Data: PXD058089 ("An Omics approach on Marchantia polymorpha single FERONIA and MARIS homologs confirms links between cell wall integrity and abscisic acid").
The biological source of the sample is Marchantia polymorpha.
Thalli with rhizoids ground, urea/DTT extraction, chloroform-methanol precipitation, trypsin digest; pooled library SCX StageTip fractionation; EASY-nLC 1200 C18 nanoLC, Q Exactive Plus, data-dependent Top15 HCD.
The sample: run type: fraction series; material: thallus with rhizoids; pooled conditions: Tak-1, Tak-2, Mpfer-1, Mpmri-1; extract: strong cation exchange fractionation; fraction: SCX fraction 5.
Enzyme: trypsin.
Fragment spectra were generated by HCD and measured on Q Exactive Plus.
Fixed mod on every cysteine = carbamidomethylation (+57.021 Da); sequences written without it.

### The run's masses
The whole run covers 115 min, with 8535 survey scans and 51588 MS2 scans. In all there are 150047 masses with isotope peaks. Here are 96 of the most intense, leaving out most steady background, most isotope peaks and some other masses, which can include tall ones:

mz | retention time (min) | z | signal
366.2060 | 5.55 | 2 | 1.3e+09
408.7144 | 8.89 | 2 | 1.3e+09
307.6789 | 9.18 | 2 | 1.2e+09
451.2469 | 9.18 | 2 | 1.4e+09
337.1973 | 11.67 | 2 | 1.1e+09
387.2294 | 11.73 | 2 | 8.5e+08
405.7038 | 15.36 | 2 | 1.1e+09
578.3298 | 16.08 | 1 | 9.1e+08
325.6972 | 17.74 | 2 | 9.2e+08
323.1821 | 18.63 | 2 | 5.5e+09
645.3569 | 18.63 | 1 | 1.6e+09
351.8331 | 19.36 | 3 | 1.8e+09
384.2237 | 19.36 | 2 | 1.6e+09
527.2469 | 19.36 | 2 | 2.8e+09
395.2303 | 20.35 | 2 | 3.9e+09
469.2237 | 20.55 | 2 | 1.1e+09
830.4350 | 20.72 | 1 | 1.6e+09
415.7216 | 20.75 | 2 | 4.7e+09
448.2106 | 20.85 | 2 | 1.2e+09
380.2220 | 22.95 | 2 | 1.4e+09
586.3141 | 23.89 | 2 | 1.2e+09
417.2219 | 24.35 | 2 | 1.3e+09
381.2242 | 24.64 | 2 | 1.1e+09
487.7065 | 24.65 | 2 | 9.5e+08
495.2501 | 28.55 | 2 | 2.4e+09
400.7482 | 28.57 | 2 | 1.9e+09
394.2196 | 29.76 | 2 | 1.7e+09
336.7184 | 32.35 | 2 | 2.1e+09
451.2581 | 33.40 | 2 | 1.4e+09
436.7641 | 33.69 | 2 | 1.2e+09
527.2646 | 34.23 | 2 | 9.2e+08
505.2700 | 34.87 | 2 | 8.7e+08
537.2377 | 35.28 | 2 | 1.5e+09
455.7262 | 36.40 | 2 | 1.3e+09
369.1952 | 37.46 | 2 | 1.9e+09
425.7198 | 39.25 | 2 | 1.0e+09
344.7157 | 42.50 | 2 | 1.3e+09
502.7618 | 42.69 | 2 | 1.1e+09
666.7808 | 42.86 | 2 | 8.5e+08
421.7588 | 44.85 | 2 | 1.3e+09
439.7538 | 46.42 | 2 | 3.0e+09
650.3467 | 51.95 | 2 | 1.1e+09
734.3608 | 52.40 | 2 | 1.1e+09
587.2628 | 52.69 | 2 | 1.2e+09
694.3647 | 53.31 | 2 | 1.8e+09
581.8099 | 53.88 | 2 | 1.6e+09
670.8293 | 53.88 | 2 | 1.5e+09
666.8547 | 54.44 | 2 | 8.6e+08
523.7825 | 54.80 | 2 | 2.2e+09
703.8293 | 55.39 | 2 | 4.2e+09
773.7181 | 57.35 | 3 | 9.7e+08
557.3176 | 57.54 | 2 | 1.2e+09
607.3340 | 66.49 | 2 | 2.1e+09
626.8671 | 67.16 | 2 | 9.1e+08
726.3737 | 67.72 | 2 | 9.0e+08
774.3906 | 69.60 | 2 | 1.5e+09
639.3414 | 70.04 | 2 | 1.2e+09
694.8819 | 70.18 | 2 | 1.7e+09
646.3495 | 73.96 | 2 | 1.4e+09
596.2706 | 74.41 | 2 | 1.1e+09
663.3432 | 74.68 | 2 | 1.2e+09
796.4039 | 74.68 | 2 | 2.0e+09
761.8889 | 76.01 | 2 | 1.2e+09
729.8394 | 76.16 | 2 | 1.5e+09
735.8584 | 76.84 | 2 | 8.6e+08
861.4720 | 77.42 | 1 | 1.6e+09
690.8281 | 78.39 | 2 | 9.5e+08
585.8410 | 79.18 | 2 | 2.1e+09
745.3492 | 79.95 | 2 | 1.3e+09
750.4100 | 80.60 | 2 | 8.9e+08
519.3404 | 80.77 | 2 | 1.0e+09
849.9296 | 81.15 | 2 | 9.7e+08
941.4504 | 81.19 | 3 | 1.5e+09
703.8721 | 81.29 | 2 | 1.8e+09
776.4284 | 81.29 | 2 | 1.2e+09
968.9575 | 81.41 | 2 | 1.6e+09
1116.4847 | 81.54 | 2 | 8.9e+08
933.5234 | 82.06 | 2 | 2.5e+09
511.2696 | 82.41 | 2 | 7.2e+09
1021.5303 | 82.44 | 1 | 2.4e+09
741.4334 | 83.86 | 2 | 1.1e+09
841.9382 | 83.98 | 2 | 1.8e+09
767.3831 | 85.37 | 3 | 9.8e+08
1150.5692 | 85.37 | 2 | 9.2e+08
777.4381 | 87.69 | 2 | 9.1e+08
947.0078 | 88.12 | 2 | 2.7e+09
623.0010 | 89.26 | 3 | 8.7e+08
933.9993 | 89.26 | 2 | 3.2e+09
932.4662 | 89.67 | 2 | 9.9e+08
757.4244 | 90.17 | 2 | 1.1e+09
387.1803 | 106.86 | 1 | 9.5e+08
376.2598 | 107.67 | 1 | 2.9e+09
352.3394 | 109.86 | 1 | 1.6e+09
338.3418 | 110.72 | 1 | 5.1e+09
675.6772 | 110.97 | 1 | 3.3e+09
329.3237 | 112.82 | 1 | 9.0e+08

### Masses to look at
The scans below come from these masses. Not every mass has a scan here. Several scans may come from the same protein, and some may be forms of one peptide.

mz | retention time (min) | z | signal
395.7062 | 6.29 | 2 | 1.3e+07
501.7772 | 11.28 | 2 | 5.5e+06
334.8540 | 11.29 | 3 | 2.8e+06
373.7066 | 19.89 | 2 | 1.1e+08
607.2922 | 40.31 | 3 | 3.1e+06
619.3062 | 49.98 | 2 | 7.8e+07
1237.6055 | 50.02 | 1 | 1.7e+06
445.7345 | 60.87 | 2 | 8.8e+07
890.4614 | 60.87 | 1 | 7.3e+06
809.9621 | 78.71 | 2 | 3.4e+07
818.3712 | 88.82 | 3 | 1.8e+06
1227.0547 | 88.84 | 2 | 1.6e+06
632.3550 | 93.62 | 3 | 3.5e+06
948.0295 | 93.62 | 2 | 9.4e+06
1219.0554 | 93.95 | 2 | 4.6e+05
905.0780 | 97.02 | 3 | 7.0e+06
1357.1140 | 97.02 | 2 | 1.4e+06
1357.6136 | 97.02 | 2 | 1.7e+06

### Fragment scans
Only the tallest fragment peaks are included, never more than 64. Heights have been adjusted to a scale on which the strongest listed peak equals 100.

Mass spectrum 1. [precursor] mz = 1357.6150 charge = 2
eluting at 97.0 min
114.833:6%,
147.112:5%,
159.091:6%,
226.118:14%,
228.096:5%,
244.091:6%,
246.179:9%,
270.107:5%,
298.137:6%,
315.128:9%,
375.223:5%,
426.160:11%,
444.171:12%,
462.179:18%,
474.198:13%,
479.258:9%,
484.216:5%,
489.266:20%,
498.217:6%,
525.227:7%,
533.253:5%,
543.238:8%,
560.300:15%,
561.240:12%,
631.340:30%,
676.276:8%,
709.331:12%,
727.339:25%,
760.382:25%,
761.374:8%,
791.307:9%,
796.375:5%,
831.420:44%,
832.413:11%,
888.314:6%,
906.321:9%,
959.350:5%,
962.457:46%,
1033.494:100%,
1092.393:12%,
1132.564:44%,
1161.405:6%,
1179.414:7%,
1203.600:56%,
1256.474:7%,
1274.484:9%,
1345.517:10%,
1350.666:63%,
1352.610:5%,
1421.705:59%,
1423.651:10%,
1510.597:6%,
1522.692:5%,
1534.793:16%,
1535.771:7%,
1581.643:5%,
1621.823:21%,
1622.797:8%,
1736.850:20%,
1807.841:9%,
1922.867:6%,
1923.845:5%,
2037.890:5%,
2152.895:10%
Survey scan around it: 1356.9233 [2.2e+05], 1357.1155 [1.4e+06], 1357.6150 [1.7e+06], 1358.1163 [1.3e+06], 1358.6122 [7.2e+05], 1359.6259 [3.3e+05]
Sequence: ASSSEVDDDADSLAFAVAMAEAANEVK picked at isotope +1, 99%
Fragment annotation: y10 (1033.494), y13 (1350.666), y14 (1421.705), y12 (1203.600), y9 (962.457), y11 (1132.564), y8 (831.420), y6 (631.340), y7 (760.382), y16 (1621.823), y4 (489.266), y17 (1736.850), b5 (462.179), y15 (1534.793), y5 (560.300), b11 (1092.393), b5-H2O (444.171), y2 (246.179), b8 (791.307), b4-H2O (315.128), b9 (906.321), b13-H2O (1274.484), b6-H2O (543.238), b7 (676.276), b12 (1179.414), b15 (1510.597), int NE (244.091), b9-H2O (888.314), b12-H2O (1161.405), b10-H2O (959.350), b16 (1581.643), b3-H2O (228.096), y3 (375.223), y1 (147.112)

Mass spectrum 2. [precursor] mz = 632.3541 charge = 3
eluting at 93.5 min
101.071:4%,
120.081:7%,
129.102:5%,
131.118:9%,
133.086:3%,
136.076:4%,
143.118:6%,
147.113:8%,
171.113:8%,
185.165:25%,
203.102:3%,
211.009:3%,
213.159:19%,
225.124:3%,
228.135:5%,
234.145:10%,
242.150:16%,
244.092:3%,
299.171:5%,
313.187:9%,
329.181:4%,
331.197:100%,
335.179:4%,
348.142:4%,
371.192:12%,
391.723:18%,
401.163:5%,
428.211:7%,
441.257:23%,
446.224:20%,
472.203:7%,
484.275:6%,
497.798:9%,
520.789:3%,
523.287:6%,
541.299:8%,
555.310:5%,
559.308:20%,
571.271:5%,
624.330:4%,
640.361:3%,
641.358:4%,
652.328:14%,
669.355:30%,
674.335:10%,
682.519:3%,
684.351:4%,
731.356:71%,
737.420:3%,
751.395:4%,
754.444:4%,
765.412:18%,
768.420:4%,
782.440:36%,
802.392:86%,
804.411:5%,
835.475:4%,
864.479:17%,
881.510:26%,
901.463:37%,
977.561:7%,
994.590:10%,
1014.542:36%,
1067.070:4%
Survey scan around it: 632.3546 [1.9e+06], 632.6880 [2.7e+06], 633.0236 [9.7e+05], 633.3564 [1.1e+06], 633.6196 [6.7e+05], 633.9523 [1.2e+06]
Sequence: LQELANLVLVAGDIDPSK, 99%
Fragment annotation: y3 (331.197), y8 (802.392), y7 (731.356), y9 (901.463), b7 (782.440), y10 (1014.542), b6 (669.355), b8 (881.510), int LV-CO (185.165), y4 (446.224), y5 (559.308), int LV (213.159), b7-NH3 (765.412), b8-NH3 (864.479), b2 (242.150), b6-NH3 (652.328), b3 (371.192), y2 (234.145), b9 (994.590), y6 (674.335), y3-H2O (313.187), y1 (147.113), y5-H2O (541.299), int VA (171.113), b9-NH3 (977.561), y4-H2O (428.211), b4 (484.275), int VA-CO (143.118), b5 (555.310), y1-H2O (129.102), int LAN (299.171), int GDID (401.163), int NL (228.135), a7 (754.444), a6 (641.358), imm Q (101.071), int AGD (244.092), b2-NH3 (225.124)

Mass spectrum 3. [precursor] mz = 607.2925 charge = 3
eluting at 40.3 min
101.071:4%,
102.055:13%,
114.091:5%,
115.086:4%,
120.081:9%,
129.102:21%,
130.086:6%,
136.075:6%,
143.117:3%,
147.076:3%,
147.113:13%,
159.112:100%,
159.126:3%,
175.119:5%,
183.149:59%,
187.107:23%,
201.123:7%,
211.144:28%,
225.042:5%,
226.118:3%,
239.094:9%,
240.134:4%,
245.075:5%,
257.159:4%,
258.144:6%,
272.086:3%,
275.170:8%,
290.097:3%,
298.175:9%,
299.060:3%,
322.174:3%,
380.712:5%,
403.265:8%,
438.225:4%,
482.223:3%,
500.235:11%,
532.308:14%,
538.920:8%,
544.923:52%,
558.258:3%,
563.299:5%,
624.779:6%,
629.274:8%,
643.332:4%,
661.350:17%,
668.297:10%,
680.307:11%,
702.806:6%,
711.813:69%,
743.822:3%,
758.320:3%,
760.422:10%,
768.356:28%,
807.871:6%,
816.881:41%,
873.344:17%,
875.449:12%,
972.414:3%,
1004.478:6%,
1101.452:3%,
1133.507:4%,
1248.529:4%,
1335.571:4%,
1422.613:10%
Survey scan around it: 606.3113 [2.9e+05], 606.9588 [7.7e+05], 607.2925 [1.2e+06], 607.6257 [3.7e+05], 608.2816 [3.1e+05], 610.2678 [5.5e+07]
Sequence: SVPLSSDEEDVEEKQK picked at isotope +1, 99%
Fragment annotation: a2 (159.112), y12++ (711.813), int PL-CO (183.149), y14+++ (544.923), y14++ (816.881), y13++ (768.356), int PL (211.144), b2 (187.107), y1-H2O (129.102), y5 (661.350), y4 (532.308), y1 (147.113), imm E (102.055), y7 (875.449), int PLSSD (500.235), y6 (760.422), y12 (1422.613), y11++ (668.297), int PLS (298.175), y2 (275.170), y3 (403.265), int PLSSDE (629.274), int LS (201.123), y8 (1004.478), y2-NH3 (258.144), y1-NH3 (130.086), y12-H2O++ (702.806), y14-H2O++ (807.871), y10++ (624.779), y6++ (380.712), int DE (245.075), y5-H2O (643.332), y2-H2O (257.159), imm Q (101.071), y7++ (438.225), y9-H2O++ (558.258), y5-H2O++ (322.174), int SSD-H2O (272.086), int SSD (290.097)

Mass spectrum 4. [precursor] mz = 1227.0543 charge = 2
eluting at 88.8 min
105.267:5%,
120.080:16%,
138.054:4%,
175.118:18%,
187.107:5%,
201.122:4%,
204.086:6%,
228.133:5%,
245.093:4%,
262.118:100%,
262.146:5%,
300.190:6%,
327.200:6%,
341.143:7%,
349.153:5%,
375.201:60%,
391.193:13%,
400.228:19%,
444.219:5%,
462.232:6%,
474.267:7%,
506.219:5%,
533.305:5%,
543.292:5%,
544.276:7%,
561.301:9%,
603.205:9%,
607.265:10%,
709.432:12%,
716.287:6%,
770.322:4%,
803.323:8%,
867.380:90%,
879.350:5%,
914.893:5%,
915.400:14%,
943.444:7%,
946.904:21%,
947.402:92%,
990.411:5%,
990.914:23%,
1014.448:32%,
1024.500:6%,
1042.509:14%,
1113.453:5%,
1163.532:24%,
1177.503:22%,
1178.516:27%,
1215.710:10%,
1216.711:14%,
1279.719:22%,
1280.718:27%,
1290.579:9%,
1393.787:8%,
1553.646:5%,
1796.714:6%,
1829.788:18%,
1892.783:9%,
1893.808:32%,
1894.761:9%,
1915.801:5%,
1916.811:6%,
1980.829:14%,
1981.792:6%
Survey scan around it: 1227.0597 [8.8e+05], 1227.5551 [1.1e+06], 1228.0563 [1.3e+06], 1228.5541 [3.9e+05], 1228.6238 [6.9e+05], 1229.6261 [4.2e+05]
Sequence: FNIVSPGADM[Oxidation]DIYFPYTDTDR, 99%
Fragment annotation: b2 (262.118), y7 (867.380), b3 (375.201), y8 (1014.448), y9 M+1 (1178.516), y9 (1177.503), y16++ (946.904), b16-NH3 (1829.788), y1 (175.118), imm F (120.080), y3 (391.193), y5 (607.265), y16 (1892.783), b5 (561.301), int PGADM[Oxidation]D (603.205), b4 (474.267), b5-NH3 (544.276), int PGAD (341.143), int NIV (327.200), int IVS (300.190), b5-H2O (543.292), y4 (506.219), y17++ (990.411), int VS (187.107), a5 (533.305), int NI (228.133), y6 (770.322), b2-NH3 (245.093)

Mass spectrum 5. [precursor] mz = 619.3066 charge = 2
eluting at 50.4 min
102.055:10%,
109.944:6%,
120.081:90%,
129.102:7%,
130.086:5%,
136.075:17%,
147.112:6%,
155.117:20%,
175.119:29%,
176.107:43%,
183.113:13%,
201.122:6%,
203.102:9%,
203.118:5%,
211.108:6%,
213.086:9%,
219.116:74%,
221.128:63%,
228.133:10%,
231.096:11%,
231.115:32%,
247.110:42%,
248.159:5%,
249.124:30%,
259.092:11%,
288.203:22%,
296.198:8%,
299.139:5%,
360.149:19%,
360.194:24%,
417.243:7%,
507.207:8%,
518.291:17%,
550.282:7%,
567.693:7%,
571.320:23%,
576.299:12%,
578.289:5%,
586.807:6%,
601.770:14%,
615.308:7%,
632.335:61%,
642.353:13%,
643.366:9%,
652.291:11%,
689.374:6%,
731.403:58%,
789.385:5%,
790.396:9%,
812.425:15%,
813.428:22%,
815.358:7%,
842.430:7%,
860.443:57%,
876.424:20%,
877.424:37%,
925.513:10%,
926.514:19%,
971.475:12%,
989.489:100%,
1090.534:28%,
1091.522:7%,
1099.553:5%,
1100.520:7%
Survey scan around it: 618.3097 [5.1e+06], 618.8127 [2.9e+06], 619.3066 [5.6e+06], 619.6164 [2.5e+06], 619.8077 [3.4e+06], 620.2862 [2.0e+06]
Sequence: FTEEVNTEIR, 99%
Fragment annotation: y8 (989.489), imm F (120.081), a2 (221.128), y5 (632.335), y6 (731.403), y7 (860.443), b2-H2O (231.115), b2 (249.124), y1 (175.119), y9 (1090.534), y2 (288.203), y4 (518.291), y8-H2O (971.475), int EE (259.092), int TE (231.096), imm E (102.055), int TE-CO (203.102), int TE-H2O (213.086), b4 (507.207), y5-NH3 (615.308), y3 (417.243), y7-H2O (842.430)

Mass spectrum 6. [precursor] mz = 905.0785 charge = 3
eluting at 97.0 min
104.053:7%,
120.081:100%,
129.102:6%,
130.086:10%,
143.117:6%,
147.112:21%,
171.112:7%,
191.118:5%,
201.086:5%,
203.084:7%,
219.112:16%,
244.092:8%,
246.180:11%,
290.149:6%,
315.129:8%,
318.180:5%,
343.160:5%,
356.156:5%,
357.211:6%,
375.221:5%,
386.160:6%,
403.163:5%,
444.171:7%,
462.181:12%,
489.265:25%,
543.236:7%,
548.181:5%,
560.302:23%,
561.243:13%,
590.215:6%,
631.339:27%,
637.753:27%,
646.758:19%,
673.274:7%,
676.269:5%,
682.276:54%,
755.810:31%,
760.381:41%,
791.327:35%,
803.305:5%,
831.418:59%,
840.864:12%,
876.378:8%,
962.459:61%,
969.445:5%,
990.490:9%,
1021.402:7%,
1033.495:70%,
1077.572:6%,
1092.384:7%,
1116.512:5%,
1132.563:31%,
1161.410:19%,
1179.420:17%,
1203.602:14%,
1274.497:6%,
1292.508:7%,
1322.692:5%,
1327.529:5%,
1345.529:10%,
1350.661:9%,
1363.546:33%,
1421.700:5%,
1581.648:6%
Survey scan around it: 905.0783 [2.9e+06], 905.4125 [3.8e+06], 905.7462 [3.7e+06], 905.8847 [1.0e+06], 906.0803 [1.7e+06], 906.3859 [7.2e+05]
Sequence: ASSSEVDDDADSLAFAVAMAEAANEVK, 99%
Fragment annotation: imm F (120.081), y10 (1033.495), y9 (962.459), y8 (831.418), y7 (760.381), b14 (1363.546), y11 (1132.563), y6 (631.339), y4 (489.265), y5 (560.302), y1 (147.112), b12-H2O (1161.410), b12 (1179.420), int AF (219.112), y12 (1203.602), b5 (462.181), y2 (246.180), y1-NH3 (130.086), b14-H2O (1345.529), y13 (1350.661), int NE (244.092), b4-H2O (315.129), int AM (203.084), imm M (104.053), int AV (171.112), b6-H2O (543.236), b13 (1292.508), b5-H2O (444.171), b11 (1092.384), int AFA (290.149), b16 (1581.648), int AV-CO (143.117), y3-H2O (357.211), b13-H2O (1274.497), y1-H2O (129.102), y14 (1421.700), y3 (375.221), int FAV (318.180), int AMAE (403.163), int AF-CO (191.118), int AE (201.086), int NEV (343.160)

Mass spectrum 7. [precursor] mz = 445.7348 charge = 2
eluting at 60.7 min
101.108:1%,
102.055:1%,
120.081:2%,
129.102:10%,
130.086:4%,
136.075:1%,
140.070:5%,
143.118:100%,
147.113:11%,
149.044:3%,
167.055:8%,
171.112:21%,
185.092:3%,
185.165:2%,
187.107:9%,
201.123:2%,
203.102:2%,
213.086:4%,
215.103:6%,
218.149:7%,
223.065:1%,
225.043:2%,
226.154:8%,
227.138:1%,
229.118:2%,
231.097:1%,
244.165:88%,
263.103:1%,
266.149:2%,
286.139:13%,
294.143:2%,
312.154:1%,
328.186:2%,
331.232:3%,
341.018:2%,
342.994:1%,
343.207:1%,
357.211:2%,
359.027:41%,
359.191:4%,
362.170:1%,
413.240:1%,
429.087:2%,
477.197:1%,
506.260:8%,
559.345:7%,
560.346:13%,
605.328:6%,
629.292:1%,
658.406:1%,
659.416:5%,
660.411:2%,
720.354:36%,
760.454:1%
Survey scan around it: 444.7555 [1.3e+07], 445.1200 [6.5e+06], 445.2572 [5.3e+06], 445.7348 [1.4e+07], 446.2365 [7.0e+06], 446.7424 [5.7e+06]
Sequence: GIDVFDPK, 99%
Fragment annotation: a2 (143.118), y2 (244.165), y6 (720.354), b2 (171.112), b3 (286.139), y1 (147.113), y1-H2O (129.102), int DV-CO (187.107), y2-H2O (226.154), y4 (506.260), int DV (215.103), y5 (605.328), y3 (359.191), int DP (213.086), y1-NH3 (130.086), int DP-CO (185.092), int ID-CO (201.123), int ID (229.118), imm F (120.081), int IDV (328.186), int DVF (362.170), int DVFD (477.197), int FD (263.103), b6-H2O (629.292), imm K (101.108), y2-NH3 (227.138)

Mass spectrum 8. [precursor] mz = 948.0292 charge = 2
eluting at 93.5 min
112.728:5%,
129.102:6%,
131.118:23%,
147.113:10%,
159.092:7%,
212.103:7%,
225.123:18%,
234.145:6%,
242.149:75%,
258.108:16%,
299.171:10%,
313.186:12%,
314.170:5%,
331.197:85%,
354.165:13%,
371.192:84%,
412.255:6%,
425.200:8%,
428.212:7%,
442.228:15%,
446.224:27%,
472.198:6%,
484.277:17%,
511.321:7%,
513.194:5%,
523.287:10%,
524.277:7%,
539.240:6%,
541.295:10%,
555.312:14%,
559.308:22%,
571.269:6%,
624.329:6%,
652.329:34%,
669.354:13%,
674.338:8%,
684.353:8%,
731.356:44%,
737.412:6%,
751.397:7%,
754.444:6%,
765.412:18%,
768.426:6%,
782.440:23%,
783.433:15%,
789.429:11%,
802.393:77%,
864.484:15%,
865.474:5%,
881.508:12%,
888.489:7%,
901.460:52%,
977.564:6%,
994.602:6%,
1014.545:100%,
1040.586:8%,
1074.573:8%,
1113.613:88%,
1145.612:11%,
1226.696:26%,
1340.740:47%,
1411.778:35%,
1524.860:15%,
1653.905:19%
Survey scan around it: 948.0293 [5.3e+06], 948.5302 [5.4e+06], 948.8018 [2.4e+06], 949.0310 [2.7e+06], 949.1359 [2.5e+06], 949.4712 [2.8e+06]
The same neutral mass as scan 2, at another charge and at about the same time. The peaks in common include that scan's y3, y4, y5, y6, y7, y8, y9 and y10.
Sequence: LQELANLVLVAGDIDPSK, 99%
Fragment annotation: y10 (1014.545), y11 (1113.613), y3 (331.197), b3 (371.192), y8 (802.393), b2 (242.149), y9 (901.460), y13 (1340.740), y7 (731.356), y14 (1411.778), b6-NH3 (652.329), y4 (446.224), y12 (1226.696), b7 (782.440), y5 (559.308), y16 (1653.905), b2-NH3 (225.123), b7-NH3 (765.412), b4 (484.277), int QE (258.108), y9-H2O++ (442.228), b8-NH3 (864.484), y15 (1524.860), b5 (555.312), b6 (669.354), b3-NH3 (354.165), b8 (881.508), y3-H2O (313.186), y5-H2O (541.295), int LAN (299.171), y1 (147.113), y6 (674.338), y4-H2O (428.212), y2 (234.145), b9-NH3 (977.564), a7 (754.444), y1-H2O (129.102), int LANL (412.255), y3-NH3 (314.170)

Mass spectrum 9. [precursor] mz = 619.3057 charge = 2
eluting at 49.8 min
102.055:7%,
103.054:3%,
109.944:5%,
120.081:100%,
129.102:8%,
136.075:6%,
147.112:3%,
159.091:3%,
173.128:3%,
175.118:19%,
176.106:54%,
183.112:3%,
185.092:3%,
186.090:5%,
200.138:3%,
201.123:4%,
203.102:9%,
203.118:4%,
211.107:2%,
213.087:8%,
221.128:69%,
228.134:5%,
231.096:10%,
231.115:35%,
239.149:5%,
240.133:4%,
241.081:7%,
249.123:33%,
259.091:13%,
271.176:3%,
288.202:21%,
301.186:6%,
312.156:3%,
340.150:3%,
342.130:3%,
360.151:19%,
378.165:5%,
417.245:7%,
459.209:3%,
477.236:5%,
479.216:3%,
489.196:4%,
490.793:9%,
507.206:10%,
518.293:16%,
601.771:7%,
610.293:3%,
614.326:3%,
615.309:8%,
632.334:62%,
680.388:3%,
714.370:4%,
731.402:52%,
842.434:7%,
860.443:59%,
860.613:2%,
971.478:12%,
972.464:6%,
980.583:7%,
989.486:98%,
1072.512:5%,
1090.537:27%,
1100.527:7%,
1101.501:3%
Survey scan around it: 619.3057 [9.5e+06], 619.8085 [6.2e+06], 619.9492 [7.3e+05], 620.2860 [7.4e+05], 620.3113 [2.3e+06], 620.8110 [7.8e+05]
The same precursor as scan 5. Recurring here: that scan's y2, y3, y4, y5, y6, y7, y8 and y9.
Sequence: FTEEVNTEIR, 99%
Fragment annotation: imm F (120.081), y8 (989.486), a2 (221.128), y5 (632.334), y7 (860.443), y6 (731.402), b2-H2O (231.115), b2 (249.123), y9 (1090.537), y2 (288.202), y1 (175.118), b3-H2O (360.151), y4 (518.293), int EE (259.091), y8-H2O (971.478), b4 (507.206), int TE (231.096), int TE-CO (203.102), y5-NH3 (615.309), int TE-H2O (213.087), int EE-H2O (241.081), y7-H2O (842.434), y3 (417.245), imm E (102.055), y8-NH3 (972.464), b3 (378.165), b4-H2O (489.196), y6-NH3 (714.370), int TEEV (459.209), y5-H2O (614.326), y2-NH3 (271.176)

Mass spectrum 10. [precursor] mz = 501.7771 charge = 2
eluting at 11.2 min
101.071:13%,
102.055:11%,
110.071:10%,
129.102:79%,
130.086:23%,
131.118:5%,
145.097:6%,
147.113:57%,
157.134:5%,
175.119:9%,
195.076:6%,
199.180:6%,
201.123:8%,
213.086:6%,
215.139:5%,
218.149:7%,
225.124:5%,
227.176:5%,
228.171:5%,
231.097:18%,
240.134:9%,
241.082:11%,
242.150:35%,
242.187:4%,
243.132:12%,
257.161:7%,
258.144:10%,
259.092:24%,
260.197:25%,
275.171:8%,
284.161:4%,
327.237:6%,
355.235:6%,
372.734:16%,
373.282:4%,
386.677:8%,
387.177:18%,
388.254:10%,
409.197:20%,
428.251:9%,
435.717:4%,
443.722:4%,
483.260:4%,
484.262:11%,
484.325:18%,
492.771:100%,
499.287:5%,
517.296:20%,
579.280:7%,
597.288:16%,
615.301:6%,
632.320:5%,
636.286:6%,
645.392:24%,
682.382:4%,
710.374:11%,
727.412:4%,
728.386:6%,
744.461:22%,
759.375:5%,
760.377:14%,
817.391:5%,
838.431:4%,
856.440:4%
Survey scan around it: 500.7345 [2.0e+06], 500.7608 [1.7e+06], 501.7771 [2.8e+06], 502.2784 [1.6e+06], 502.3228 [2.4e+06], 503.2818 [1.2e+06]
Sequence: EEVKEIQK, 99%
Fragment annotation: parent-H2O++ (492.771), y1-H2O (129.102), y1 (147.113), int IQ (242.150), y5 (645.392), b2 (259.092), y1-NH3 (130.086), y6 (744.461), y4 (517.296), a2 (231.097), y6++ (372.734), b5-H2O (597.288), imm Q (101.071), int EI (243.132), b2-H2O (241.082), b6-H2O (710.374), a1 (102.055), y3 (388.254), y2-NH3 (258.144), y7-H2O++ (428.251), y2 (275.171), y2-H2O (257.161), b5 (615.301), b6 (728.386), y4-H2O (499.287), int EI-CO (215.139), int EI-H2O (225.124), int VK (228.171), b7-H2O (838.431), b7 (856.440)

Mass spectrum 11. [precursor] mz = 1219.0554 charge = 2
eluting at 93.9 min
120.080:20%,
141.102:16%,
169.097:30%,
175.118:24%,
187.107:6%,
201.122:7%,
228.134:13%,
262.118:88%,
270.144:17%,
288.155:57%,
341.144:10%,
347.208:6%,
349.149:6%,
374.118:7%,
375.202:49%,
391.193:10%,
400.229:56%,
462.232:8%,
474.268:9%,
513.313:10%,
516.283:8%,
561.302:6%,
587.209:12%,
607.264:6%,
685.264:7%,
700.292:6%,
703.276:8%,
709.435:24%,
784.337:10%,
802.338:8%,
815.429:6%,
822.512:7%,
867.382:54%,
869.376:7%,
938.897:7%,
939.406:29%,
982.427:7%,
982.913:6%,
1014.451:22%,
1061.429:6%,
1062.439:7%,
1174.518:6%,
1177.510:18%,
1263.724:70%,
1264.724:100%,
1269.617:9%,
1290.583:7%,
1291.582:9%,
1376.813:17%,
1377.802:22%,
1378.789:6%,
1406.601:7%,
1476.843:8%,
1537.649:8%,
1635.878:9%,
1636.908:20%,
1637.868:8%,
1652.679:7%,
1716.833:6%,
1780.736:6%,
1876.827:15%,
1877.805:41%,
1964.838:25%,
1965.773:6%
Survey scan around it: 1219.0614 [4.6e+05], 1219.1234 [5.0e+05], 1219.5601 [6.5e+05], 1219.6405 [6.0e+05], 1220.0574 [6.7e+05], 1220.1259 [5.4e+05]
Against scan 4, this peptide measures about 16.00 Da lighter. The peaks in common include that scan's b4, b5, y1, y3, y5, y7, y8 and y9. Shifted by that mass, divided by the ion's charge: that scan's y16++ to 938.897, y17++ to 982.427.
Sequence: FNIVSPGADMDIYFPYTDTDR, 99%
Fragment annotation: b2 (262.118), y7 (867.382), b3 (375.202), y1 (175.118), y8 (1014.451), imm F (120.080), y9 (1177.510), int PGADMD (587.209), y3 (391.193), int PGAD (341.144), y10 M+1 (1291.582), b4 (474.268), y10 (1290.583), y16++ (938.897), y17++ (982.427), a3 (347.208), y5 (607.264), b5 (561.302)

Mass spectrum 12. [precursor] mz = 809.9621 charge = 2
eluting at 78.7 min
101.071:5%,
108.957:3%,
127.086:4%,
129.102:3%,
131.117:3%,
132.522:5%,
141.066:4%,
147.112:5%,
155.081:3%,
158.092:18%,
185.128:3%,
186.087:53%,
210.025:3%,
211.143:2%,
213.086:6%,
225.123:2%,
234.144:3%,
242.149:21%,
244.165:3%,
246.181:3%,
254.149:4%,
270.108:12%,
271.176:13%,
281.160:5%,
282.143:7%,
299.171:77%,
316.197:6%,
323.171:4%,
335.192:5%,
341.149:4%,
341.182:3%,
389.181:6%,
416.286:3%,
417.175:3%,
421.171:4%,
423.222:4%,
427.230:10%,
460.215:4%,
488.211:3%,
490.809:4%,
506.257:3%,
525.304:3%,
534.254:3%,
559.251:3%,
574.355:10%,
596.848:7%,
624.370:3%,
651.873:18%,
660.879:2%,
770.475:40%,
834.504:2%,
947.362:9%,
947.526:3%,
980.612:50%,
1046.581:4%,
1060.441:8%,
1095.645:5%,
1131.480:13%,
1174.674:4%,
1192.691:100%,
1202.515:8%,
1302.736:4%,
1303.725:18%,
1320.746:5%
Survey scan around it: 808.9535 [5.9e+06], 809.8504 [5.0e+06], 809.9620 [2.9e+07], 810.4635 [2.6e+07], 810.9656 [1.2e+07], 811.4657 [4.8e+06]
Sequence: NAIQPDPLPVGTGIVK, 99%
Fragment annotation: y12 (1192.691), b3 (299.171), b2 (186.087), y10 (980.612), y8 (770.475), int IQ (242.149), y13-H2O++ (651.873), a2 (158.092), y13-NH3 (1303.725), a3 (271.176), b4 (427.230), y6 (574.355), y12++ (596.848), b3-NH3 (282.143), int PD (213.086), b3-H2O (281.160), y11 (1095.645), y1 (147.112), imm Q (101.071), y13 (1320.746), y12-H2O (1174.674), y10++ (490.809), int PVG (254.149), y13-H2O (1302.736), int PDPL (423.222), int PVGTGI (525.304), int AI (185.128), y2 (246.181), y1-H2O (129.102), y4 (416.286), y13++ (660.879), int PL (211.143)

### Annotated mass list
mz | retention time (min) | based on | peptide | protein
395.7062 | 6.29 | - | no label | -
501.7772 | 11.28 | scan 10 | EEVKEIQK | Sucrose synthase (A0A2R6W9W3)
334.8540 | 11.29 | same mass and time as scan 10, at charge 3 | EEVKEIQK | Sucrose synthase (A0A2R6W9W3)
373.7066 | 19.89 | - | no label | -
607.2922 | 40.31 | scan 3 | SVPLSSDEEDVEEKQK picked at isotope +1 | Sucrose synthase (A0A2R6W9W3)
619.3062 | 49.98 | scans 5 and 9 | FTEEVNTEIR | Sucrose synthase (A0A2R6W9W3)
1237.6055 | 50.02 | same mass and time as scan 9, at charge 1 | FTEEVNTEIR | Sucrose synthase (A0A2R6W9W3)
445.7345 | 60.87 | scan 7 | GIDVFDPK | Sucrose synthase (A0A2R6W9W3)
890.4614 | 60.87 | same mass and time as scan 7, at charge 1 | GIDVFDPK | Sucrose synthase (A0A2R6W9W3)
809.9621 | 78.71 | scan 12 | NAIQPDPLPVGTGIVK | Sucrose synthase (A0A2R6W9W3)
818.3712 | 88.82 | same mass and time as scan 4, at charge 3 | FNIVSPGADM[Oxidation]DIYFPYTDTDR | Sucrose synthase (A0A2R6W9W3)
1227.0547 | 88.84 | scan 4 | FNIVSPGADM[Oxidation]DIYFPYTDTDR | Sucrose synthase (A0A2R6W9W3)
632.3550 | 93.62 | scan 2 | LQELANLVLVAGDIDPSK | Sucrose synthase (A0A2R6W9W3)
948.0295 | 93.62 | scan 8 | LQELANLVLVAGDIDPSK | Sucrose synthase (A0A2R6W9W3)
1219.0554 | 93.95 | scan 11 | FNIVSPGADMDIYFPYTDTDR | Sucrose synthase (A0A2R6W9W3)
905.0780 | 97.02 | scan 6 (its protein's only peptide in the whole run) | ASSSEVDDDADSLAFAVAMAEAANEVK | Protein Iojap, chloroplastic (A0A176W466) (rests on one peptide)
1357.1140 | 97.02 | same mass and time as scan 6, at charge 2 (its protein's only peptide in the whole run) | ASSSEVDDDADSLAFAVAMAEAANEVK | Protein Iojap, chloroplastic (A0A176W466) (rests on one peptide)
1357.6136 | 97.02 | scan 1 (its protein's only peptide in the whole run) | ASSSEVDDDADSLAFAVAMAEAANEVK picked at isotope +1 | Protein Iojap, chloroplastic (A0A176W466) (rests on one peptide)

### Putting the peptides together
- Scans 2, 3, 4, 5, 7, 8, 9, 10, 11 and 12: 7 peptides of Sucrose synthase (MARPO_0122s0057, A0A2R6W9W3). These scans cover residues 387-396, 508-536, 595-612, 617-624, 797-812 and 815-830 of its 832 residues.